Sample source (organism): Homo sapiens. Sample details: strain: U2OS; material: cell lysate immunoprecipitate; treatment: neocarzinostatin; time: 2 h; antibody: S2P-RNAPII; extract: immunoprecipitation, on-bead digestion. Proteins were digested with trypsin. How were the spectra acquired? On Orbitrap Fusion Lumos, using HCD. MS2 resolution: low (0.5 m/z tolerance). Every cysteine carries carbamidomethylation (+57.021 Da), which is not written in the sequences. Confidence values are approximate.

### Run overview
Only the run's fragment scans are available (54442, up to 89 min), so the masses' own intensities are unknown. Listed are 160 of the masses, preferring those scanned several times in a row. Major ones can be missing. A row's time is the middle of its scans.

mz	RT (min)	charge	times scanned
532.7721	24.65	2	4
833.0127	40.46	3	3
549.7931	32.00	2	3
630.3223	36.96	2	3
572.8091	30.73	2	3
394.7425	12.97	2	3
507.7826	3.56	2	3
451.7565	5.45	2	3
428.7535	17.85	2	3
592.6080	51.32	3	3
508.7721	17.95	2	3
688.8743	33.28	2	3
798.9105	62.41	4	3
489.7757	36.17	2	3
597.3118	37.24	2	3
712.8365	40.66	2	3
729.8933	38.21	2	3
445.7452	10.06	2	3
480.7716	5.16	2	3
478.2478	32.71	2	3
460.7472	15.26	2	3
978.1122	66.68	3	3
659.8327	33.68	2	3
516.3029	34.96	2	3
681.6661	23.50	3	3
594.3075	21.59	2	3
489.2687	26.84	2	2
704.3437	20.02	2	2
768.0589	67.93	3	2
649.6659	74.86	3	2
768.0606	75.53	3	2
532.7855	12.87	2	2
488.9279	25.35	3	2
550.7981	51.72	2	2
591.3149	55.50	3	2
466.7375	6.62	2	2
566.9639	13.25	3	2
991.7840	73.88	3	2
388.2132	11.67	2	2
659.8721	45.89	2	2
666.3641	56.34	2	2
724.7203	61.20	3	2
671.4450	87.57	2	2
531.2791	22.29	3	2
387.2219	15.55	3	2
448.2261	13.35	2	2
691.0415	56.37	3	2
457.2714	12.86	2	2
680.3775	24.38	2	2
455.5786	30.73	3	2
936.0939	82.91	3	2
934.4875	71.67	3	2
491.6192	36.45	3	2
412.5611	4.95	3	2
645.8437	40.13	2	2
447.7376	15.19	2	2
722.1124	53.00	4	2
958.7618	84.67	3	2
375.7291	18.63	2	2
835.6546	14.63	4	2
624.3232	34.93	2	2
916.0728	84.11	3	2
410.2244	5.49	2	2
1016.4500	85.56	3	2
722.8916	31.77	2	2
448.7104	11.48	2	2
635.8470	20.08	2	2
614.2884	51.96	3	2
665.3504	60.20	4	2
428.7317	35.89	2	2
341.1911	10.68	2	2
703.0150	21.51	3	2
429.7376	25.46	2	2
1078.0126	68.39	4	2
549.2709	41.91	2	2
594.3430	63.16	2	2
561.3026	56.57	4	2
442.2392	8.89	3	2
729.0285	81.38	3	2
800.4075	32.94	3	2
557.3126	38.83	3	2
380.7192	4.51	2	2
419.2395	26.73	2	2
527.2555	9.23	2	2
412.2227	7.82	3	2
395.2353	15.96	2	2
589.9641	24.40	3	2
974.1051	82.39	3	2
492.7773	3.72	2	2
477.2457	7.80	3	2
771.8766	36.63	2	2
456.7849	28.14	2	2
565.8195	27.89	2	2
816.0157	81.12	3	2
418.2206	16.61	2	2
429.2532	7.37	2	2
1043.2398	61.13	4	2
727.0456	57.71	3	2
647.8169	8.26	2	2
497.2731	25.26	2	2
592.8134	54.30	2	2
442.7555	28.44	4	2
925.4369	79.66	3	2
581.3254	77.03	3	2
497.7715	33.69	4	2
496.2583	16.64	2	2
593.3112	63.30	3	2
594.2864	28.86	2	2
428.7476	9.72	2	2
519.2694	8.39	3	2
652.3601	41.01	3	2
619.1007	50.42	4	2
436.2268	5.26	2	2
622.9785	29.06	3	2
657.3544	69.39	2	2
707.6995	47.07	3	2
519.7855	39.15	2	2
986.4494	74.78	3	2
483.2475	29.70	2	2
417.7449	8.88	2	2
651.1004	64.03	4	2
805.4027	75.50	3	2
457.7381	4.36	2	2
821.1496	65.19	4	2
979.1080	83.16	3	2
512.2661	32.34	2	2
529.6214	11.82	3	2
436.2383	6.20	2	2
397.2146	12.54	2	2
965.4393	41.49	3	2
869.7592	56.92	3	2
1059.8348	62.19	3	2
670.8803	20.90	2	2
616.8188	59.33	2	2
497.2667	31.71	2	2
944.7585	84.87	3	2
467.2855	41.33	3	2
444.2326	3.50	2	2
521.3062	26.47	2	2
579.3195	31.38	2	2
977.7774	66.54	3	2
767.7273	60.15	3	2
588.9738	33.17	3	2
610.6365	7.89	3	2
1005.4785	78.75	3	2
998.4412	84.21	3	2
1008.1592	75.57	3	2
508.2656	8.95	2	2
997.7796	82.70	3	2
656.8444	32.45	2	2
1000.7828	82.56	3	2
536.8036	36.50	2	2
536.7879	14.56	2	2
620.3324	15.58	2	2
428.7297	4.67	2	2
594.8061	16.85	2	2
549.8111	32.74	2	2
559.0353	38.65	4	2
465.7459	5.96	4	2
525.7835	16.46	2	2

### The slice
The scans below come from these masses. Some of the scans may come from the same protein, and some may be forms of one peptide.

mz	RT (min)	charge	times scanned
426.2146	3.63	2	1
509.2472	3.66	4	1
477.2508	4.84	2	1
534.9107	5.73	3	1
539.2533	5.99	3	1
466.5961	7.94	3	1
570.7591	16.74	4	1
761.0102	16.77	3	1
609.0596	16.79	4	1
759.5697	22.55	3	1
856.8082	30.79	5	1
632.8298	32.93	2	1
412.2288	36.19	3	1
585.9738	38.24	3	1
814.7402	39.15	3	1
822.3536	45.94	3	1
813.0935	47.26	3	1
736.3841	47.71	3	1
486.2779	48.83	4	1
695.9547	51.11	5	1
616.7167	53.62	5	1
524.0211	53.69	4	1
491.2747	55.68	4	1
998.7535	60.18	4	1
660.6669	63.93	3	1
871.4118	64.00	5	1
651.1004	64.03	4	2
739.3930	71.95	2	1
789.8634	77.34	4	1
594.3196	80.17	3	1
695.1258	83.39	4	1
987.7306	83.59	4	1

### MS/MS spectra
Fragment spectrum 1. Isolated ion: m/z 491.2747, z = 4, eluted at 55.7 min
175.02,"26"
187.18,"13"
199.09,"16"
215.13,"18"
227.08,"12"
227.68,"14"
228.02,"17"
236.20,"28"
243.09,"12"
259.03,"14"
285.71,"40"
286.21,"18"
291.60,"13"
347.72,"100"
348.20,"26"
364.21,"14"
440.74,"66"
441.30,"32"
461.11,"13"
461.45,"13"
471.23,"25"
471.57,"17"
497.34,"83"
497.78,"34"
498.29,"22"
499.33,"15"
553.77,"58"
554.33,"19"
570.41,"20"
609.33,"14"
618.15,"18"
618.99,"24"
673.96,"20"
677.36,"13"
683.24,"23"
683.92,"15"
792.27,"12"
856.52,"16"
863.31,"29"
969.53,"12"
Proposed peptide: KRTIVEELLADSEFRR
Chance of being right: 0.99
Protein: Deoxynucleotidyltransferase terminal-interacting protein 2 (DNTTIP2, Q5QJE6)
Annotation:
175.02	y1
347.72	y5^2
440.74	y7^2
497.34	y8^2
553.77	y9^2
683.24	y11^2
856.52	b7
969.53	b8
677.36	y5-NH3
792.27	y6-NH3
863.31	y7-NH3
673.96	y11-H2O^2
570.41	a5

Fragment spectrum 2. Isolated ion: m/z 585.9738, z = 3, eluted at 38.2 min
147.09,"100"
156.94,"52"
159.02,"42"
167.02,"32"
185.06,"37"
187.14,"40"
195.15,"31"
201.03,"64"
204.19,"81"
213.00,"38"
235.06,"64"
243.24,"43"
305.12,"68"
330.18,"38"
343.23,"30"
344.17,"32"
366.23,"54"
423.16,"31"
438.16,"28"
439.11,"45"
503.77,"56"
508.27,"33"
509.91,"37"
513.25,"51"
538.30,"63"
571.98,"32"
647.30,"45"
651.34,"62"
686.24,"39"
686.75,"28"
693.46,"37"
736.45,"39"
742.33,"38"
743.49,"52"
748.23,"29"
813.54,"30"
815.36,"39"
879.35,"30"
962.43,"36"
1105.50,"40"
Proposed peptide: DIHTALLDCANKVTGK
Chance of being right: 0.90
Protein: Mediator of RNA polymerase II transcription subunit 29 (MED29, Q9NX70)
Annotation:
147.09	y1
204.19	y2
305.12	y3
439.11	y8^2
1105.50	y10
366.23	b3
538.30	b5
651.34	b6
879.35	b8
686.75	y13-H2O^2
201.03	a2

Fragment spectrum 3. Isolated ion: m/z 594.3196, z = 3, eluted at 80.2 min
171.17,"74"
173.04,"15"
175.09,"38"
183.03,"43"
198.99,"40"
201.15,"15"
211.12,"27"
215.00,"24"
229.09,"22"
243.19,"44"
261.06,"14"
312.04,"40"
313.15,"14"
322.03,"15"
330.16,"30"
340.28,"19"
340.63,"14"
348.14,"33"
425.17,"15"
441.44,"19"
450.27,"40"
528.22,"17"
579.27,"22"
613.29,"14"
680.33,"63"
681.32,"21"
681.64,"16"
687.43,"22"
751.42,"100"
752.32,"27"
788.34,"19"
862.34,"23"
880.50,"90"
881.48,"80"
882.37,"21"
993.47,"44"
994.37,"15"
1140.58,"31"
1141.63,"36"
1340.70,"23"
Proposed peptide: TPIESLFIEATEKFR
Chance of being right: 0.99
Protein: Unconventional myosin-IXb (MYO9B, Q13459)
Annotation:
175.09	y1
322.03	y2
450.27	y3
579.27	y4
680.33	y5
340.63	y5^2
751.42	y6
880.50	y7
993.47	y8
1140.58	y9
1340.70	y11
198.99	b2
312.04	b3
528.22	b5
788.34	b7
171.17	a2
613.29	a6
681.32	y5 iso1
752.32	y6 iso1
994.37	y8 iso1

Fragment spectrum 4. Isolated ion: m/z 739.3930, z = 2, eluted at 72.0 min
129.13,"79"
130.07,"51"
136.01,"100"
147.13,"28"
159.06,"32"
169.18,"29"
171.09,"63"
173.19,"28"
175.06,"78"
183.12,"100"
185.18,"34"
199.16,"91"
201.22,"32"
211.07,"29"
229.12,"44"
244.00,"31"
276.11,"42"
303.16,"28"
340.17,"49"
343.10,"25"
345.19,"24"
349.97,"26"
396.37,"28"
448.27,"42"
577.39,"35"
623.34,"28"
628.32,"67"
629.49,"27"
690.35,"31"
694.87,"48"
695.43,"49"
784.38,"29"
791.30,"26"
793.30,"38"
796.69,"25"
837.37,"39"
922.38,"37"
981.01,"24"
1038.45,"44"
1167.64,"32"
Relative to scan 3, this peptide measures about 303.17 Da lighter. The peaks in common include scan 3's b2. Shifted by that mass: scan 3's y3 to 147.13 (y1 here), y4 to 276.11 (y2 here), y6 to 448.27 (y4 here), y7 to 577.39 (y5 here), y8 to 690.35 (y6 here).
Proposed peptide: TPIESLFIEATEK
Chance of being right: 0.99
Protein: Unconventional myosin-IXb (MYO9B, Q13459)
Annotation:
147.13	y1
276.11	y2
448.27	y4
577.39	y5
690.35	y6
837.37	y7
199.16	b2
129.13	y1-H2O
623.34	b6-H2O
171.09	a2

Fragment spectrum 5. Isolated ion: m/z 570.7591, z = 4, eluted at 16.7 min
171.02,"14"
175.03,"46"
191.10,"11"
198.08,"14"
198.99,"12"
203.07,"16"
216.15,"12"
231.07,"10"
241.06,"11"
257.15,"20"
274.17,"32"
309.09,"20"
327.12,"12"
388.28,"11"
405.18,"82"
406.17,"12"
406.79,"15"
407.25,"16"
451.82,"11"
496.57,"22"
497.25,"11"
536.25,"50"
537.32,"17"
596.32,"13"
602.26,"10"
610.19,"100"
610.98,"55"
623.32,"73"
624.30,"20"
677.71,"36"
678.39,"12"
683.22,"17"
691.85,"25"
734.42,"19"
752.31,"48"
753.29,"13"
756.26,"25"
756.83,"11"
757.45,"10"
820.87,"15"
Proposed peptide: QSQEDQHRINYEESMMVR
Chance of being right: 0.90
Protein: Neuroguidin (NGDN, Q8NEJ9)
Annotation:
175.03	y1
274.17	y2
405.18	y3
203.07	y3^2
536.25	y4
623.32	y5
752.31	y6
216.15	b2
257.15	y2-NH3
198.08	b2-H2O
327.12	b3-NH3
406.17	y3 iso1
537.32	y4 iso1
624.30	y5 iso1
753.29	y6 iso1

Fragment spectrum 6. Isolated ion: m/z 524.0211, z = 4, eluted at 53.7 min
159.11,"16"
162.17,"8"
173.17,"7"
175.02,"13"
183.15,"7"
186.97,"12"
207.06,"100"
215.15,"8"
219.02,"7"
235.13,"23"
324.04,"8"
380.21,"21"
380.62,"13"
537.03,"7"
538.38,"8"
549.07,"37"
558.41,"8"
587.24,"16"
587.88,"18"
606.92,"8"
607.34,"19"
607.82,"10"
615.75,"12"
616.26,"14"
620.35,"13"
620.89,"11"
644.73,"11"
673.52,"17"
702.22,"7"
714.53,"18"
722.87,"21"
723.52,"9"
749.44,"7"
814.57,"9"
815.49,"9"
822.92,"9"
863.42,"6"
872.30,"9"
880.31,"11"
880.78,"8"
Proposed peptide: SFVDAEVDVTRDIVSRER
Chance of being right: 0.95
Protein: Parafibromin (CDC73, Q6P1J9)
Annotation:
175.02	y1
380.21	y6^2
616.26	y10^2
673.52	y11^2
722.87	y12^2
822.92	y14^2
549.07	y14^3
880.31	y15^2
620.35	y16^3
235.13	b2
863.42	b8
606.92	y10-H2O^2
207.06	a2

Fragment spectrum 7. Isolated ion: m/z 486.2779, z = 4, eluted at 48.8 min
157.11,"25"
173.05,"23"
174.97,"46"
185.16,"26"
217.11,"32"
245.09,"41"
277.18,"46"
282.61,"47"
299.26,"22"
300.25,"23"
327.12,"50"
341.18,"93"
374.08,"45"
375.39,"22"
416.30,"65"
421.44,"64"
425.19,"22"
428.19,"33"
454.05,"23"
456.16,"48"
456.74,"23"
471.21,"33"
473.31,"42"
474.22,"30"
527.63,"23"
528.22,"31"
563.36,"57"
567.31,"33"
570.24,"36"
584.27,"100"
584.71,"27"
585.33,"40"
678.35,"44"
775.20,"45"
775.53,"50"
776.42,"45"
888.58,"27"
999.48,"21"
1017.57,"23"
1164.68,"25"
Proposed peptide: RGIEKPPFELPDFIKR
Chance of being right: 0.99
Protein: Splicing factor 3B subunit 2 (SF3B2, Q13435)
Annotation:
174.97	y1
416.30	y3
563.36	y4
678.35	y5
775.53	y6
888.58	y7
1017.57	y8
1164.68	y9
421.44	y10^3
327.12	b3
456.16	b4
341.18	b6^2
528.22	b9^2
584.71	b10^2
157.11	y1-H2O
999.48	y8-H2O
299.26	a3
454.05	b8-H2O^2 or y11^3

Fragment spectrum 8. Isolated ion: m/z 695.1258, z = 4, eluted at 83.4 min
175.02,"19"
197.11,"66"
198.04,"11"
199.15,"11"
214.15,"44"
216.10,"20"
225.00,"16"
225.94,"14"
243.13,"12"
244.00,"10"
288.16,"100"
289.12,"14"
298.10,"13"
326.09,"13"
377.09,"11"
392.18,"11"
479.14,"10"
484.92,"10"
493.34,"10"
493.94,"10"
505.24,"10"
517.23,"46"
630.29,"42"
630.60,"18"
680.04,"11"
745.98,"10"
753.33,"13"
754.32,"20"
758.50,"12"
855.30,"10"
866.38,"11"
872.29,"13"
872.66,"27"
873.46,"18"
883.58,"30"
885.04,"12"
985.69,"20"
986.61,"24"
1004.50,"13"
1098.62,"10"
Proposed peptide: QITNANELKYLDEFLLNKINDLR
Chance of being right: 0.90
Protein: Unconventional myosin-IXb (MYO9B, Q13459)
Annotation:
175.02	y1
288.16	y2
517.23	y4
630.29	y5
758.50	y6
872.66	y7
985.69	y8
493.34	y8^2
1098.62	y9
883.58	y14^2
1004.50	y16^2
225.00	b2-NH3
326.09	b3-NH3
753.33	b7-H2O
866.38	b8-H2O
214.15	a2
754.32	b7-NH3 or b19^3
873.46	y7 iso1

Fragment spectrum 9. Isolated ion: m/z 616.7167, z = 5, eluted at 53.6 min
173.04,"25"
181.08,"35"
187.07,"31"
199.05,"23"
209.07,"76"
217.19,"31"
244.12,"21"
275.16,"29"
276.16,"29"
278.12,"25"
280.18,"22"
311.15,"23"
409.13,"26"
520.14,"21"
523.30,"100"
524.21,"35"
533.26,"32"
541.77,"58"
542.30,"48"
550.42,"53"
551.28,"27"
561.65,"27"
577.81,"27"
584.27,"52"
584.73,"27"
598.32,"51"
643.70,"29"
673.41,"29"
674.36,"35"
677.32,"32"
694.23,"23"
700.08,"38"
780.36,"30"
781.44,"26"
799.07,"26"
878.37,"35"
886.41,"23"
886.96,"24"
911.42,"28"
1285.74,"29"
Proposed peptide: HAAENPGKYNILGTNTIMDKMMVAGFKK
Chance of being right: 0.99
Protein: Heterogeneous nuclear ribonucleoprotein U (HNRNPU, Q00839)
Annotation:
275.16	y2
550.42	y5
276.16	y5^2
780.36	y7
911.42	y8
520.14	y9^2
577.81	y10^2
1285.74	y11
643.70	y11^2
700.08	y12^2
886.41	y16^2
209.07	b2
280.18	b3
409.13	b4
523.30	b5
677.32	b7
541.77	b10^2
598.32	b11^2
561.65	b16^3
181.08	a2
524.21	b5 iso1

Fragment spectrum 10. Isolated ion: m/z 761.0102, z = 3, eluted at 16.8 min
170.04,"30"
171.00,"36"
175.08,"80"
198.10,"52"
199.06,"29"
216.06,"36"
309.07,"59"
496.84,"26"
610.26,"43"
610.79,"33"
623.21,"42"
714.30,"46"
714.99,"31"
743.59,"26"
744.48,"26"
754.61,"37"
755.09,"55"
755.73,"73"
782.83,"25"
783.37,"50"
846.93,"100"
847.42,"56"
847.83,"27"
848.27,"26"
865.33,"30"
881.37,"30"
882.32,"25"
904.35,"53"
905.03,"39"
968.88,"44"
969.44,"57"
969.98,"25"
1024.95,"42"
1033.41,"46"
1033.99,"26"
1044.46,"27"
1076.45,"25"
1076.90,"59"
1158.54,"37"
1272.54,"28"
Proposed peptide: QSQEDQHRINYEESMMVR selected as M+1
Chance of being right: 0.99
Protein: Neuroguidin (NGDN, Q8NEJ9)
Annotation:
175.08	y1
623.21	y5
881.37	y7
1044.46	y8
1158.54	y9
714.30	y11^2
783.37	y12^2
846.93	y13^2
904.35	y14^2
968.88	y15^2
1033.41	y16^2
1076.90	y17^2
216.06	b2
198.10	b2-H2O
754.61	prec-H2O^3

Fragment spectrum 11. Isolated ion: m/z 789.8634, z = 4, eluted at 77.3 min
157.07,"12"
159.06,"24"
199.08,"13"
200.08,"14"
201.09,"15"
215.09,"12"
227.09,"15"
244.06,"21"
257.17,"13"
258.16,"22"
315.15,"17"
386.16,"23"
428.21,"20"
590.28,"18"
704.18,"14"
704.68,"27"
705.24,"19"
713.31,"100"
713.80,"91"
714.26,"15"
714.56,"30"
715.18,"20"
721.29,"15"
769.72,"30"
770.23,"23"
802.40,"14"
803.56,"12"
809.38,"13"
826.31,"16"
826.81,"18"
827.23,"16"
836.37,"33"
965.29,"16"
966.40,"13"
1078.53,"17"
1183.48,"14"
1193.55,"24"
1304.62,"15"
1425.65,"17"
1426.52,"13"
Proposed peptide: KADLHDEEDEQDILLAQDLEDMWEQK
Chance of being right: 0.99
Protein: Large ribosomal subunit protein mL46 (MRPL46, Q9H2W6)
Annotation:
590.28	y4
721.29	y5
836.37	y6
965.29	y7
1078.53	y8
1193.55	y9
200.08	b2
315.15	b3
428.21	b4
215.09	b4^2
809.38	b7
1425.65	b12
713.31	b12^2
769.72	b13^2
826.81	b14^2
257.17	y2-H2O
258.16	y2-NH3
386.16	y3-H2O
1304.62	y10-NH3
159.06	imm. W
1426.52	b12 iso1

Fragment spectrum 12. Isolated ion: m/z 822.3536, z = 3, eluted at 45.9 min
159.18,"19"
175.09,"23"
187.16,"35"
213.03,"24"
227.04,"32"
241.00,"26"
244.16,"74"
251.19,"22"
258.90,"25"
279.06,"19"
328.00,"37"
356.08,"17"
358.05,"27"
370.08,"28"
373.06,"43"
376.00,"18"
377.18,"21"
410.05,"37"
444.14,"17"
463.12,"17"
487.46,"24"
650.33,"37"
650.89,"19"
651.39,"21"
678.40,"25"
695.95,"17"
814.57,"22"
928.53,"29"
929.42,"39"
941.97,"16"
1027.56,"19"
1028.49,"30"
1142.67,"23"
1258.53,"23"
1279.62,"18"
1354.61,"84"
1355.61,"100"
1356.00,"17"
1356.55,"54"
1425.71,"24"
Proposed peptide: DQEEEMDYAPDDVYDYKIAR
Chance of being right: 0.99
Protein: RNA polymerase II-associated factor 1 homolog (PAF1, Q8N7H5)
Annotation:
175.09	y1
487.46	y4
650.33	y5
928.53	y7
1027.56	y8
1142.67	y9
1354.61	y11
1425.71	y12
244.16	b2
373.06	b3
187.16	b3^2
227.04	b2-NH3
356.08	b3-NH3

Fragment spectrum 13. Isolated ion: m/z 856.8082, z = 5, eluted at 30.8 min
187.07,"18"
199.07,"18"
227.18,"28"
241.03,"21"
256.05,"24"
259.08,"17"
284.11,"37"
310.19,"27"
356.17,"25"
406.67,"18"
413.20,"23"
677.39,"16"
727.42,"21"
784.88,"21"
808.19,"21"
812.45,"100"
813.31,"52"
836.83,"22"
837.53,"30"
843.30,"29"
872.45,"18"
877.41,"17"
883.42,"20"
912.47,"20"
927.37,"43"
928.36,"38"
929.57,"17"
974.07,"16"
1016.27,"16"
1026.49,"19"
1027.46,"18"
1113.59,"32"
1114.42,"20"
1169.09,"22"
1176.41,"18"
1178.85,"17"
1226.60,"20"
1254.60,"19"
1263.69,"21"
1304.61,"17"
Proposed peptide: QKELSEKQLSQATAAATNHTTDNGVGPEEESVDPNQYYK selected as M+2
Chance of being right: 0.55
Protein: Lysine--tRNA ligase (KARS1, Q15046), if the peptide is right
Annotation:
310.19	y2
812.45	y6
406.67	y6^2
927.37	y7
1026.49	y8
1113.59	y9
877.41	y15^2
843.30	b7 or b16^2
813.31	y6 iso1
1114.42	y9 iso1

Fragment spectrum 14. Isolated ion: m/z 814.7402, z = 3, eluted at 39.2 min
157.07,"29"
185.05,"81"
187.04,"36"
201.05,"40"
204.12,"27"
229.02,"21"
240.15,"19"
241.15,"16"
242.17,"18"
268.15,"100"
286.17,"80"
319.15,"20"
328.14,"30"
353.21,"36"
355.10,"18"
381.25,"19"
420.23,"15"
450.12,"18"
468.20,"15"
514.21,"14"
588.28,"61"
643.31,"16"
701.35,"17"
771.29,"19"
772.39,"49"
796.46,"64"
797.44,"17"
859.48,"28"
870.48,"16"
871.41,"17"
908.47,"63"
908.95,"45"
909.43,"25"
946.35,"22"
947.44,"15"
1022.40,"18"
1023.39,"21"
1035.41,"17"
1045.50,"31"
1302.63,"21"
Proposed peptide: LATLPMPDDSVEKVSSPSPATDGK
Chance of being right: 0.99
Protein: PHD finger protein 20-like protein 1 (PHF20L1, A8MW92)
Annotation:
204.12	y2
319.15	y3
420.23	y4
588.28	y6
772.39	y8
859.48	y9
946.35	y10
1045.50	y11
1302.63	y13
701.35	y14^2
468.20	y14^3
908.47	y18^2
1022.40	y20^2
185.05	b2
286.17	b3
268.15	b3-H2O
381.25	b4-H2O
1023.39	b10-H2O
157.07	a2
947.44	y10 iso1

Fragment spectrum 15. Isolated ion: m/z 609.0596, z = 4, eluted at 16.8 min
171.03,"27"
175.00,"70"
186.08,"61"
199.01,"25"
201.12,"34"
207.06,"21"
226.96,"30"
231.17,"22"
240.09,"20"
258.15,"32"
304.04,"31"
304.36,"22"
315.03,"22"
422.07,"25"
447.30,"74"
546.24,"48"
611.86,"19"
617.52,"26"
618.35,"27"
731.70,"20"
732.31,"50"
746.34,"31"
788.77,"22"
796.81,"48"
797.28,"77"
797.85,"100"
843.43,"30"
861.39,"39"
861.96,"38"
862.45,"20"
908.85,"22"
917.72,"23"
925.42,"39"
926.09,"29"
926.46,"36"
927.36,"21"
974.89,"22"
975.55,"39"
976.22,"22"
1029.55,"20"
Proposed peptide: GKEAVVQEPERSWFQTKEER
Chance of being right: 0.90
Protein: Probable ATP-dependent RNA helicase DDX27 (DDX27, Q96GQ7)
Annotation:
175.00	y1
304.04	y2
797.28	y12^2
861.39	y13^2
925.42	y14^2
617.52	y14^3
974.89	y15^2
186.08	b2
315.03	b3

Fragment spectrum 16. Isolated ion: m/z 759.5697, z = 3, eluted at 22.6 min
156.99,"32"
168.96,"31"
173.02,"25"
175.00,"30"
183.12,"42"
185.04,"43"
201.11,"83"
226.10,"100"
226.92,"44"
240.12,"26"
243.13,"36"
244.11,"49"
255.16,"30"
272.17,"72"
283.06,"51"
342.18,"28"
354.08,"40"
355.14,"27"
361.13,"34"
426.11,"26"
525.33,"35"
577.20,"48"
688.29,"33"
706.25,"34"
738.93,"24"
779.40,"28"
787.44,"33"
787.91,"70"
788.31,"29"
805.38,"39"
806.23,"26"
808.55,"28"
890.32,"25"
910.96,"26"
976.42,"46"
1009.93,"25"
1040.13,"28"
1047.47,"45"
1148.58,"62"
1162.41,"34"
Proposed peptide: no peptide assigned

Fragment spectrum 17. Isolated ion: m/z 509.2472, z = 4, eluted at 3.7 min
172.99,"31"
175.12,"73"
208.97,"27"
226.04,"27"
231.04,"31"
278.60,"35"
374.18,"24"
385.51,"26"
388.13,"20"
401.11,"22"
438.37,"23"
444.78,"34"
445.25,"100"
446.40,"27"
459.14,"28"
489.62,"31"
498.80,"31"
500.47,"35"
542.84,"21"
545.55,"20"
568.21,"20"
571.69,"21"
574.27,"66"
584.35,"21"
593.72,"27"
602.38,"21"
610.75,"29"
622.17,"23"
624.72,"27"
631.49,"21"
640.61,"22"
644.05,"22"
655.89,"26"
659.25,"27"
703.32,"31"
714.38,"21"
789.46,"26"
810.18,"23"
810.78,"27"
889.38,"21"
Proposed peptide: ATNKQMREEDQEEAAKR
Chance of being right: 0.99
Protein: Ribosome biogenesis regulatory protein homolog (RRS1, Q15050)
Annotation:
175.12	y1
374.18	y3
445.25	y4
574.27	y5
703.32	y6
810.78	y13^2
172.99	b2
602.38	b10^2
444.78	b11^3
446.40	y4 iso1

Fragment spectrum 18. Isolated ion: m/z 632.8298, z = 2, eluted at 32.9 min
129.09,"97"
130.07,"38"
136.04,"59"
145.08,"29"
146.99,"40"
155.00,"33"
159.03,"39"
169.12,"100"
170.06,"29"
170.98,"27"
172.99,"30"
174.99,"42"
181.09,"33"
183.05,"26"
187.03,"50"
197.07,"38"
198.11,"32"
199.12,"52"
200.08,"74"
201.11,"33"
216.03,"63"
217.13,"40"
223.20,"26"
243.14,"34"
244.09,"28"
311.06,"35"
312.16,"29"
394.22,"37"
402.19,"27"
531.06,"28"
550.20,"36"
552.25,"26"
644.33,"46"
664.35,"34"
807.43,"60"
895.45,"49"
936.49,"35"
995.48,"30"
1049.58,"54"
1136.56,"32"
Proposed peptide: QSLEYLEQVR
Chance of being right: 0.99
Protein: GTP-binding protein 4 (GTPBP4, Q9BZE4)
Annotation:
174.99	y1
402.19	y3
644.33	y5
807.43	y6
936.49	y7
1049.58	y8
1136.56	y9
216.03	b2
311.06	b3-H2O
136.04	imm. Y

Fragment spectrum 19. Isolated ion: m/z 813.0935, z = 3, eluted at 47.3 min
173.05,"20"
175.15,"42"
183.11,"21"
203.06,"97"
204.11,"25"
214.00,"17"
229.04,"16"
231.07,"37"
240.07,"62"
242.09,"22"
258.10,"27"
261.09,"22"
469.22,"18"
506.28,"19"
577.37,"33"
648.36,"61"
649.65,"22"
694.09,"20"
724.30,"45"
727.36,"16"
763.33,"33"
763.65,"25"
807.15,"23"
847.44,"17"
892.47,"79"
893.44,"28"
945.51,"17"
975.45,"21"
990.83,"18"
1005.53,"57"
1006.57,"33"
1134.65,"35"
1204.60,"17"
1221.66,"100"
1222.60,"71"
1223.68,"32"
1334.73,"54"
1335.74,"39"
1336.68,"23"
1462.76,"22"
Proposed peptide: VMEKETEKKISEIEDAAFLAR
Chance of being right: 0.99
Protein: Erlin-2 (ERLIN2, O94905)
Annotation:
175.15	y1
506.28	y4
577.37	y5
648.36	y6
763.33	y7
892.47	y8
1005.53	y9
1134.65	y10
1221.66	y11
1334.73	y12
1462.76	y13
231.07	b2
847.44	b7
975.45	b8
1204.60	y11-NH3
203.06	a2
807.15	prec-H2O^3
893.44	y8 iso1
1006.57	y9 iso1
1222.60	y11 iso1
1335.74	y12 iso1

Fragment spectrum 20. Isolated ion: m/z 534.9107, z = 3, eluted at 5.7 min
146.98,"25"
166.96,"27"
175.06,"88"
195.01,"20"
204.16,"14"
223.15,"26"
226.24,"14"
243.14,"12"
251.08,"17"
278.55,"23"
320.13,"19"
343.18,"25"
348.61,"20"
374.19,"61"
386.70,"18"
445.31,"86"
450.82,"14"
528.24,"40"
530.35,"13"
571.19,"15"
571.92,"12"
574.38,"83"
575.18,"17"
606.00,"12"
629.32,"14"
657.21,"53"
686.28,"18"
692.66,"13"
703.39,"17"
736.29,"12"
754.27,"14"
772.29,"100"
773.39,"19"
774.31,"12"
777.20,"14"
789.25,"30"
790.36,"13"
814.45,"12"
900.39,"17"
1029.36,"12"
Compared with scan 17, this peptide measures about 431.25 Da lighter. Recurring here: scan 17's y1, y3, y4, y5 and y6. Shifted by that mass, divided by the ion's charge: that scan's b10^2 to 386.70 (b6^2 here).
Proposed peptide: [Gln->pyro-Glu]-QMREEDQEEAAKR
Chance of being right: 0.99
Protein: Ribosome biogenesis regulatory protein homolog (RRS1, Q15050)
Annotation:
175.06	y1
374.19	y3
445.31	y4
223.15	y4^2
574.38	y5
703.39	y6
243.14	b2
528.24	b4
657.21	b5
772.29	b6
386.70	b6^2
900.39	b7
450.82	b7^2
1029.36	b8
343.18	y6-H2O^2
814.45	y7-NH3
754.27	b6-H2O
629.32	a5
571.19	b9-NH3^2 or b9-H2O^2
773.39	b6 iso1

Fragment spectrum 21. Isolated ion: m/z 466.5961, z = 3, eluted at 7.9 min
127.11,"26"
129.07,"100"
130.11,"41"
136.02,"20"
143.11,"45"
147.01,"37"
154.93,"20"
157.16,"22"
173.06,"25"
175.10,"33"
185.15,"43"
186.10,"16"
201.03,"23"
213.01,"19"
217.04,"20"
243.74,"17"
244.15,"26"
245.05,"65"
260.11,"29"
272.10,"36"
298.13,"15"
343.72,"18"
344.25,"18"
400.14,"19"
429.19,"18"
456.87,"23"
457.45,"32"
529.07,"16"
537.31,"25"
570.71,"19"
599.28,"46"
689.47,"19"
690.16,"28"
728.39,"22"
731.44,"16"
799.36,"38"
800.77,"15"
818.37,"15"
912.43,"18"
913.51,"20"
Proposed peptide: AADEVLAEAKKPR
Chance of being right: 0.99
Protein: Parafibromin (CDC73, Q6P1J9)
Annotation:
175.10	y1
272.10	y2
728.39	y6
912.43	y8
456.87	y8^2
570.71	y10^2
143.11	b2
157.16	y1-H2O
243.74	y6^3 or b5^2
599.28	b6 or y5
799.36	b8 or y7

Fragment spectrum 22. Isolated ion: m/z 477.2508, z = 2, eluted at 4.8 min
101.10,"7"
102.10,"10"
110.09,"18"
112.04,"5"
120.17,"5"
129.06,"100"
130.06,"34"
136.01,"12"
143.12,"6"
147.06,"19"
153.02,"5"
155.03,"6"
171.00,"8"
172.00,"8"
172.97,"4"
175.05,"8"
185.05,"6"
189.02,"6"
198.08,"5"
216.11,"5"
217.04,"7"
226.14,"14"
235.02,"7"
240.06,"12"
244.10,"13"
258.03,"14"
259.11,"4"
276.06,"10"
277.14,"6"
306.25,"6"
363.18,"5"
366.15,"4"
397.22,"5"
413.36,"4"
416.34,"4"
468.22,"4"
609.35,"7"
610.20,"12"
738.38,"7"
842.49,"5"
Proposed peptide: KFSDISEK
Chance of being right: 0.85
Lower-ranked matches: KSFDISEK, probability 0.10
These differ by one swap of neighbours.
Protein: E3 ubiquitin-protein ligase CCNB1IP1 (CCNB1IP1, Q9NPC3)
Annotation, assuming the first:
147.06	y1
413.36	y7^2
129.06	y1-H2O
101.10	a1
258.03	b2-H2O or y2-H2O
276.06	y2 or b2
468.22	prec-H2O^2
120.17	imm. F

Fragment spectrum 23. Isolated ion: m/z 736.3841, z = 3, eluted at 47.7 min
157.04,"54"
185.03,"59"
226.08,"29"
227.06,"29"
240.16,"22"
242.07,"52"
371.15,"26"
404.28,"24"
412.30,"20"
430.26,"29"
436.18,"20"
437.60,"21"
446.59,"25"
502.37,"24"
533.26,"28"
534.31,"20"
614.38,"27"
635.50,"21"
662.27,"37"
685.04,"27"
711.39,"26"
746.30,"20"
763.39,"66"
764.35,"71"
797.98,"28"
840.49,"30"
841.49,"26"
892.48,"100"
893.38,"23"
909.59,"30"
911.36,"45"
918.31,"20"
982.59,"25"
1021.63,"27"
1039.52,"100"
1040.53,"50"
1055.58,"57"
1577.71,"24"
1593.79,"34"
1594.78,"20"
Proposed peptide: ALGMKLPETNLFETEETRK
Chance of being right: 0.99
Protein: Lysine--tRNA ligase (KARS1, Q15046)
Annotation:
404.28	y3
533.26	y4
662.27	y5
763.39	y6
892.48	y7
446.59	y7^2
1039.52	y8
1593.79	y13
918.31	y15^2
185.03	b2
242.07	b3
614.38	b6
711.39	b7
840.49	b8
1055.58	b10
746.30	y6-NH3
764.35	b14-H2O^2
157.04	a2
893.38	y7 iso1
1040.53	y8 iso1
1594.78	y13 iso1

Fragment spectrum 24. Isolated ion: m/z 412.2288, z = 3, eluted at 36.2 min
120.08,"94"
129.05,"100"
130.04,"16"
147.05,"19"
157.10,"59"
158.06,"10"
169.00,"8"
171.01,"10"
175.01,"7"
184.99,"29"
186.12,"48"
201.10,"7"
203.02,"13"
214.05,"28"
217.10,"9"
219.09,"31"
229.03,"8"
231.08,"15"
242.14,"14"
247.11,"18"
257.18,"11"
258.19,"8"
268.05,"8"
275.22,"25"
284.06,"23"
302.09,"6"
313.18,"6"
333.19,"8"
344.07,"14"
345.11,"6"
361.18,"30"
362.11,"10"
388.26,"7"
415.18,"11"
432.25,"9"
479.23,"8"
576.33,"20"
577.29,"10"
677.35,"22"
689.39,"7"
Proposed peptide: ALDDMISTLKK
Chance of being right: 0.95
Protein: T-complex protein 1 subunit gamma (CCT3, P49368)
Annotation:
147.05	y1
275.22	y2
388.26	y3
576.33	y5
689.39	y6
184.99	b2
415.18	b4
129.05	y1-H2O
257.18	y2-H2O
157.10	a2
577.29	y5 iso1

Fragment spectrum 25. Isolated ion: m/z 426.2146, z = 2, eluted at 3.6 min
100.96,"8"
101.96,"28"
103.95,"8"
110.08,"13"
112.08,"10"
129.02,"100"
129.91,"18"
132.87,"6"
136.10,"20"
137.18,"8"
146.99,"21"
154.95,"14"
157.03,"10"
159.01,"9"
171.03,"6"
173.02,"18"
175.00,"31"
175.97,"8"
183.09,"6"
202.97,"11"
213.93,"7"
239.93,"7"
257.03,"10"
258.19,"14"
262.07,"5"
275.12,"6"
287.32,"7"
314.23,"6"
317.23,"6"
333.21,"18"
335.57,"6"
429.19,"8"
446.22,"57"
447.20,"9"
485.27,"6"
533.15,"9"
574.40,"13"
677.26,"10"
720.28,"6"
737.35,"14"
Proposed peptide: SSGSSLASR
Chance of being right: 0.99
Protein: PHD finger protein 20-like protein 1 (PHF20L1, A8MW92)
Annotation:
262.07	y2
333.21	y3
446.22	y4
533.15	y5
429.19	y4-NH3
258.19	y5-H2O^2
213.93	b3-H2O
146.99	a2
157.03	b2-H2O or y1-H2O
175.00	b2 or y1
677.26	y7 or b8
447.20	y4 iso1

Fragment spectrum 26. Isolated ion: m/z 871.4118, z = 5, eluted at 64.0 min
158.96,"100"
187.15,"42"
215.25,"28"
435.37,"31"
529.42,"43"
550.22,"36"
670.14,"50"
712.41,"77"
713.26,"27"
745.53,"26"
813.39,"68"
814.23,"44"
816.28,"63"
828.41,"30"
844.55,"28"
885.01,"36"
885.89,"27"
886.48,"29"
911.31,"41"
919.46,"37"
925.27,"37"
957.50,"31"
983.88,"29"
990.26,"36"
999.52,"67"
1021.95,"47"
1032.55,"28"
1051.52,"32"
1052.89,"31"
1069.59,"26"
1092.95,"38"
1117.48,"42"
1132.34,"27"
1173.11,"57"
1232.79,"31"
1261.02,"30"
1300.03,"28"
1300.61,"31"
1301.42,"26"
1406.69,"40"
Proposed peptide: TLKGETTTEAVDAATAEKVFKQYANDNGVDGEWTYDDATK
Chance of being right: 0.60
Protein: Immunoglobulin G-binding protein G (spg, P06654, Streptococcus sp.), a common contaminant, if the peptide is right
Annotation:
712.41	y6
813.39	y7
999.52	y8
1300.61	y11
215.25	b2
529.42	b5
745.53	b15^2
187.15	a2
1032.55	b10 or b20^2
713.26	y6 iso1
814.23	y7 iso1
1301.42	y11 iso1

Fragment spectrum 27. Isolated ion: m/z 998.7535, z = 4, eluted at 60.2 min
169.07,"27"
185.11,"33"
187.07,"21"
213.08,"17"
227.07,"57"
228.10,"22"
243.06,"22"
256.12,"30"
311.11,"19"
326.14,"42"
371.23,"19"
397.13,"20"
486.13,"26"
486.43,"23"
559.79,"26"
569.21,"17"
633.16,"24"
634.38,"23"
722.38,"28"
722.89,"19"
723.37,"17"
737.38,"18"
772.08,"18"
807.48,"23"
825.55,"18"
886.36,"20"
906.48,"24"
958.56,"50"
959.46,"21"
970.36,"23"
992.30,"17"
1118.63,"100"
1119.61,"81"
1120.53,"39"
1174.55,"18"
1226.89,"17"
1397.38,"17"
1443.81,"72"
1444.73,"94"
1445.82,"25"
Proposed peptide: VSSPSPATDGKVFSISSQNQQESSVPEVPDVAHLPLEK selected as M+1
Chance of being right: 0.60
Protein: PHD finger protein 20-like protein 1 (PHF20L1, A8MW92), if the peptide is right
Annotation:
486.43	y4
807.48	y7
906.48	y8
1118.63	y10
559.79	y10^2
1443.81	y13
722.38	y13^2
187.07	b2
371.23	b4
737.38	b15^2
169.07	b2-H2O
256.12	b3-H2O
772.08	y14^2 or b16-H2O^2
1119.61	y10 iso1

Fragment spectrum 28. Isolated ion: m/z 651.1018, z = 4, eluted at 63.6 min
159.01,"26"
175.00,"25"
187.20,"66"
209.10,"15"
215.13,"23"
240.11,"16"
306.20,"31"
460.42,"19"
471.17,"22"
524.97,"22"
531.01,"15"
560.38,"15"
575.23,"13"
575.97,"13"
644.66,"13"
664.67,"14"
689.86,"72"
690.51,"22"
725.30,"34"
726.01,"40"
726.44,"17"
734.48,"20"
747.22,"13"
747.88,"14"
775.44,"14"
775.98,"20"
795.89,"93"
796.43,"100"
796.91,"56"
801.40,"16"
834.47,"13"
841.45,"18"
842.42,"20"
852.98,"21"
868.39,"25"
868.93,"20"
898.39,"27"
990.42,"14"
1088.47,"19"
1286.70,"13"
Proposed peptide: GIEKPPFELPDFIKRTGIQEMR
Chance of being right: 0.90
Protein: Splicing factor 3B subunit 2 (SF3B2, Q13435)
Annotation:
175.00	y1
306.20	y2
834.47	y7
990.42	y8
689.86	y11^2
460.42	y11^3
747.88	y12^2
795.89	y13^2
531.01	y13^3
725.30	y18^3
898.39	b8

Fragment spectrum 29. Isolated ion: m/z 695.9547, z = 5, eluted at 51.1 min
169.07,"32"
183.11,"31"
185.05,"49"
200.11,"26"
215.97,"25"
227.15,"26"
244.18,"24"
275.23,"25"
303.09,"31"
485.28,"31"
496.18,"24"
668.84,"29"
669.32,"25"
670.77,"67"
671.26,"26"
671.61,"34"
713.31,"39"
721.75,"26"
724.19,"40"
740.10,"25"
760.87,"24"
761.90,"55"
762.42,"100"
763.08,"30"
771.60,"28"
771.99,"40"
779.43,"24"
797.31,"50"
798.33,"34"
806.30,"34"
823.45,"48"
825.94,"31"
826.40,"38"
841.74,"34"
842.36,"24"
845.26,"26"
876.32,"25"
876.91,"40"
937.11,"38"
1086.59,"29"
Proposed peptide: SSQLHSLTHFSDISALTGGTVHLDEDQNPIKK
Chance of being right: 0.90
Protein: Neuroguidin (NGDN, Q8NEJ9)
Annotation:
275.23	y2
485.28	y4
842.36	y7
1086.59	y9
668.84	y11^2
825.94	y15^2
876.91	y16^2
303.09	b3
496.18	b9^2
670.77	b12^2
806.30	b15^2

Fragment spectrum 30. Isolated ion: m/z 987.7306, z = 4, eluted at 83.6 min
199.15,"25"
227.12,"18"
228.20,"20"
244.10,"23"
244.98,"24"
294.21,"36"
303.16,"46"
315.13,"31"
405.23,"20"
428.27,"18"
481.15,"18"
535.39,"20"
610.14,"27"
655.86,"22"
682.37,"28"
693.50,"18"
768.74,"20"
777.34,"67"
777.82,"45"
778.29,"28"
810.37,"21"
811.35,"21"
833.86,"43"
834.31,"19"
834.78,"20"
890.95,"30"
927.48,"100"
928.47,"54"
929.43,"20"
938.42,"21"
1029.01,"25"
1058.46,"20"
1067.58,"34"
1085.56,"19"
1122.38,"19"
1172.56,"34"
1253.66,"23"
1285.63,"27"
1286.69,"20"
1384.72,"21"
Proposed peptide: KKADLHDEEDEQDILLAQDLEDMWEQKFLQFK
Chance of being right: 0.90
Protein: Large ribosomal subunit protein mL46 (MRPL46, Q9H2W6)
Annotation:
294.21	y2
535.39	y4
682.37	y5
810.37	y6
1067.58	y8
1253.66	y9
1384.72	y10
655.86	b11^2
777.34	b13^2
833.86	b14^2

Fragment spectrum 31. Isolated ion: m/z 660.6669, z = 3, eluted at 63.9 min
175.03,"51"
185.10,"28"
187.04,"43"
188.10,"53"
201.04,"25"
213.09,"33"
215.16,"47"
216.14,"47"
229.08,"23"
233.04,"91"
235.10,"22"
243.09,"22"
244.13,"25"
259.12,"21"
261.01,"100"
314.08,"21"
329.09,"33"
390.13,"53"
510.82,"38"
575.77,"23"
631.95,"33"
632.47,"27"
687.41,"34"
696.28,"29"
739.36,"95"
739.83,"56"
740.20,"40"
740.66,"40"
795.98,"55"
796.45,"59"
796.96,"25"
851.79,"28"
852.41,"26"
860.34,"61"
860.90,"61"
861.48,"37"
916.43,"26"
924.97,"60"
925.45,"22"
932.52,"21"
Proposed peptide: MEEISQLEAAESIAFRR
Chance of being right: 0.99
Protein: Unconventional myosin-IXb (MYO9B, Q13459)
Annotation:
175.03	y1
510.82	y9^2
575.77	y10^2
631.95	y11^2
696.28	y12^2
739.36	y13^2
795.98	y14^2
860.90	y15^2
924.97	y16^2
261.01	b2
390.13	b3
314.08	y2-NH3
243.09	b2-H2O
233.04	a2
851.79	y15-H2O^2 or y15-NH3^2
916.43	y16-NH3^2 or y16-H2O^2

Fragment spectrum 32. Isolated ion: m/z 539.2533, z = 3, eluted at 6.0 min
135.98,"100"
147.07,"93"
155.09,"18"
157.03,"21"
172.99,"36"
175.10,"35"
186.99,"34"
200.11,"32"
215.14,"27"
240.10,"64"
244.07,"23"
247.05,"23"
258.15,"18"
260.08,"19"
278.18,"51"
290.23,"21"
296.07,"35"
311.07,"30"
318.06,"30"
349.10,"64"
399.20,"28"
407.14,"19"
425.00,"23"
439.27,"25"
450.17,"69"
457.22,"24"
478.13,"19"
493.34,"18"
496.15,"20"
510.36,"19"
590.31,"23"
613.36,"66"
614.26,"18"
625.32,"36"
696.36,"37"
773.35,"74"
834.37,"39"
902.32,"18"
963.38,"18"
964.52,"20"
Proposed peptide: EKAKADAECYTAMK
Chance of being right: 0.99
Protein: Erlin-2 (ERLIN2, O94905)
Annotation:
147.07	y1
278.18	y2
349.10	y3
175.10	y3^2
450.17	y4
613.36	y5
773.35	y6
902.32	y7
258.15	b2
457.22	b4
260.08	y2-H2O
478.13	y8-H2O^2
240.10	b2-H2O
311.07	b3-H2O
439.27	b4-H2O
510.36	b5-H2O
493.34	b9-H2O^2
625.32	b6-H2O or b11-H2O^2
135.98	imm. Y
614.26	y5 iso1

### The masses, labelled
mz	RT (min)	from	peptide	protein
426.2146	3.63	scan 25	SSGSSLASR	PHF20L1
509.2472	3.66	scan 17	ATNKQMREEDQEEAAKR	RRS1
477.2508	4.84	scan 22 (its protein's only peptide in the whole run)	KFSDISEK	CCNB1IP1 (rests on one peptide)
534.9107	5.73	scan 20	[Gln->pyro-Glu]-QMREEDQEEAAKR	RRS1
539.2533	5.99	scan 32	EKAKADAECYTAMK	ERLIN2
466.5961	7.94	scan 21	AADEVLAEAKKPR	CDC73
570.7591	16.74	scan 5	QSQEDQHRINYEESMMVR	NGDN
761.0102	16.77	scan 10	QSQEDQHRINYEESMMVR selected as M+1	NGDN
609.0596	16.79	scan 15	GKEAVVQEPERSWFQTKEER	DDX27
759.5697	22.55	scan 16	no label	-
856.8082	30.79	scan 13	QKELSEKQLSQATAAATNHTTDNGVGPEEESVDPNQYYK selected as M+2 (uncertain)	KARS1, if the peptide is right
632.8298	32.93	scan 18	QSLEYLEQVR	GTPBP4
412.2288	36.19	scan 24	ALDDMISTLKK	CCT3
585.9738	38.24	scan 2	DIHTALLDCANKVTGK	MED29
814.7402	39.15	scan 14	LATLPMPDDSVEKVSSPSPATDGK	PHF20L1
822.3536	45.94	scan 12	DQEEEMDYAPDDVYDYKIAR	PAF1
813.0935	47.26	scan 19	VMEKETEKKISEIEDAAFLAR	ERLIN2
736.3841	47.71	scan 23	ALGMKLPETNLFETEETRK	KARS1
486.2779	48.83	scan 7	RGIEKPPFELPDFIKR	SF3B2
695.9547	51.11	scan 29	SSQLHSLTHFSDISALTGGTVHLDEDQNPIKK	NGDN
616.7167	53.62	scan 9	HAAENPGKYNILGTNTIMDKMMVAGFKK	HNRNPU
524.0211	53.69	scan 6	SFVDAEVDVTRDIVSRER	CDC73
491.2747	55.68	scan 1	KRTIVEELLADSEFRR	DNTTIP2
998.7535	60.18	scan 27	VSSPSPATDGKVFSISSQNQQESSVPEVPDVAHLPLEK selected as M+1 (uncertain)	PHF20L1, if the peptide is right
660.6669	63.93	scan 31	MEEISQLEAAESIAFRR	MYO9B
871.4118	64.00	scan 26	TLKGETTTEAVDAATAEKVFKQYANDNGVDGEWTYDDATK (uncertain)	spg of Streptococcus sp., a contaminant, if the peptide is right
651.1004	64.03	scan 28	GIEKPPFELPDFIKRTGIQEMR	SF3B2
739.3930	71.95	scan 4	TPIESLFIEATEK	MYO9B
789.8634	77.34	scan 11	KADLHDEEDEQDILLAQDLEDMWEQK	MRPL46
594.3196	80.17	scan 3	TPIESLFIEATEKFR	MYO9B
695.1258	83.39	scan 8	QITNANELKYLDEFLLNKINDLR	MYO9B
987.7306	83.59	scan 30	KKADLHDEEDEQDILLAQDLEDMWEQKFLQFK	MRPL46

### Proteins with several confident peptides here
- Scans 3, 4, 8 and 31: 4 peptides of Unconventional myosin-IXb (MYO9B, Q13459). These scans cover residues 1504-1526, 1530-1544 and 1892-1908 of its 2157 residues.
- Scans 5, 10 and 29: 2 peptides of Neuroguidin (NGDN, Q8NEJ9). These scans cover residues 231-248 and 266-297 of its 315 residues.
- Scans 6 and 21: 2 peptides of Parafibromin (CDC73, Q6P1J9). These scans cover residues 127-139 and 212-229 of its 531 residues.
- Scans 7 and 28: 2 peptides of Splicing factor 3B subunit 2 (SF3B2, Q13435). These scans cover residues 515-537 of its 895 residues.
- Scans 11 and 30: 2 peptides of Large ribosomal subunit protein mL46 (MRPL46, Q9H2W6). These scans cover residues 101-132 of its 279 residues.
- Scans 14 and 25: 2 peptides of PHD finger protein 20-like protein 1 (PHF20L1, A8MW92). These scans cover residues 418-441 and 604-612 of its 1017 residues. Scan 27 may belong here too.
- Scans 17 and 20: 2 peptides of Ribosome biogenesis regulatory protein homolog (RRS1, Q15050). These scans cover residues 287-303 of its 365 residues.
- Scans 19 and 32: 2 peptides of Erlin-2 (ERLIN2, O94905). These scans cover residues 233-267 of its 339 residues.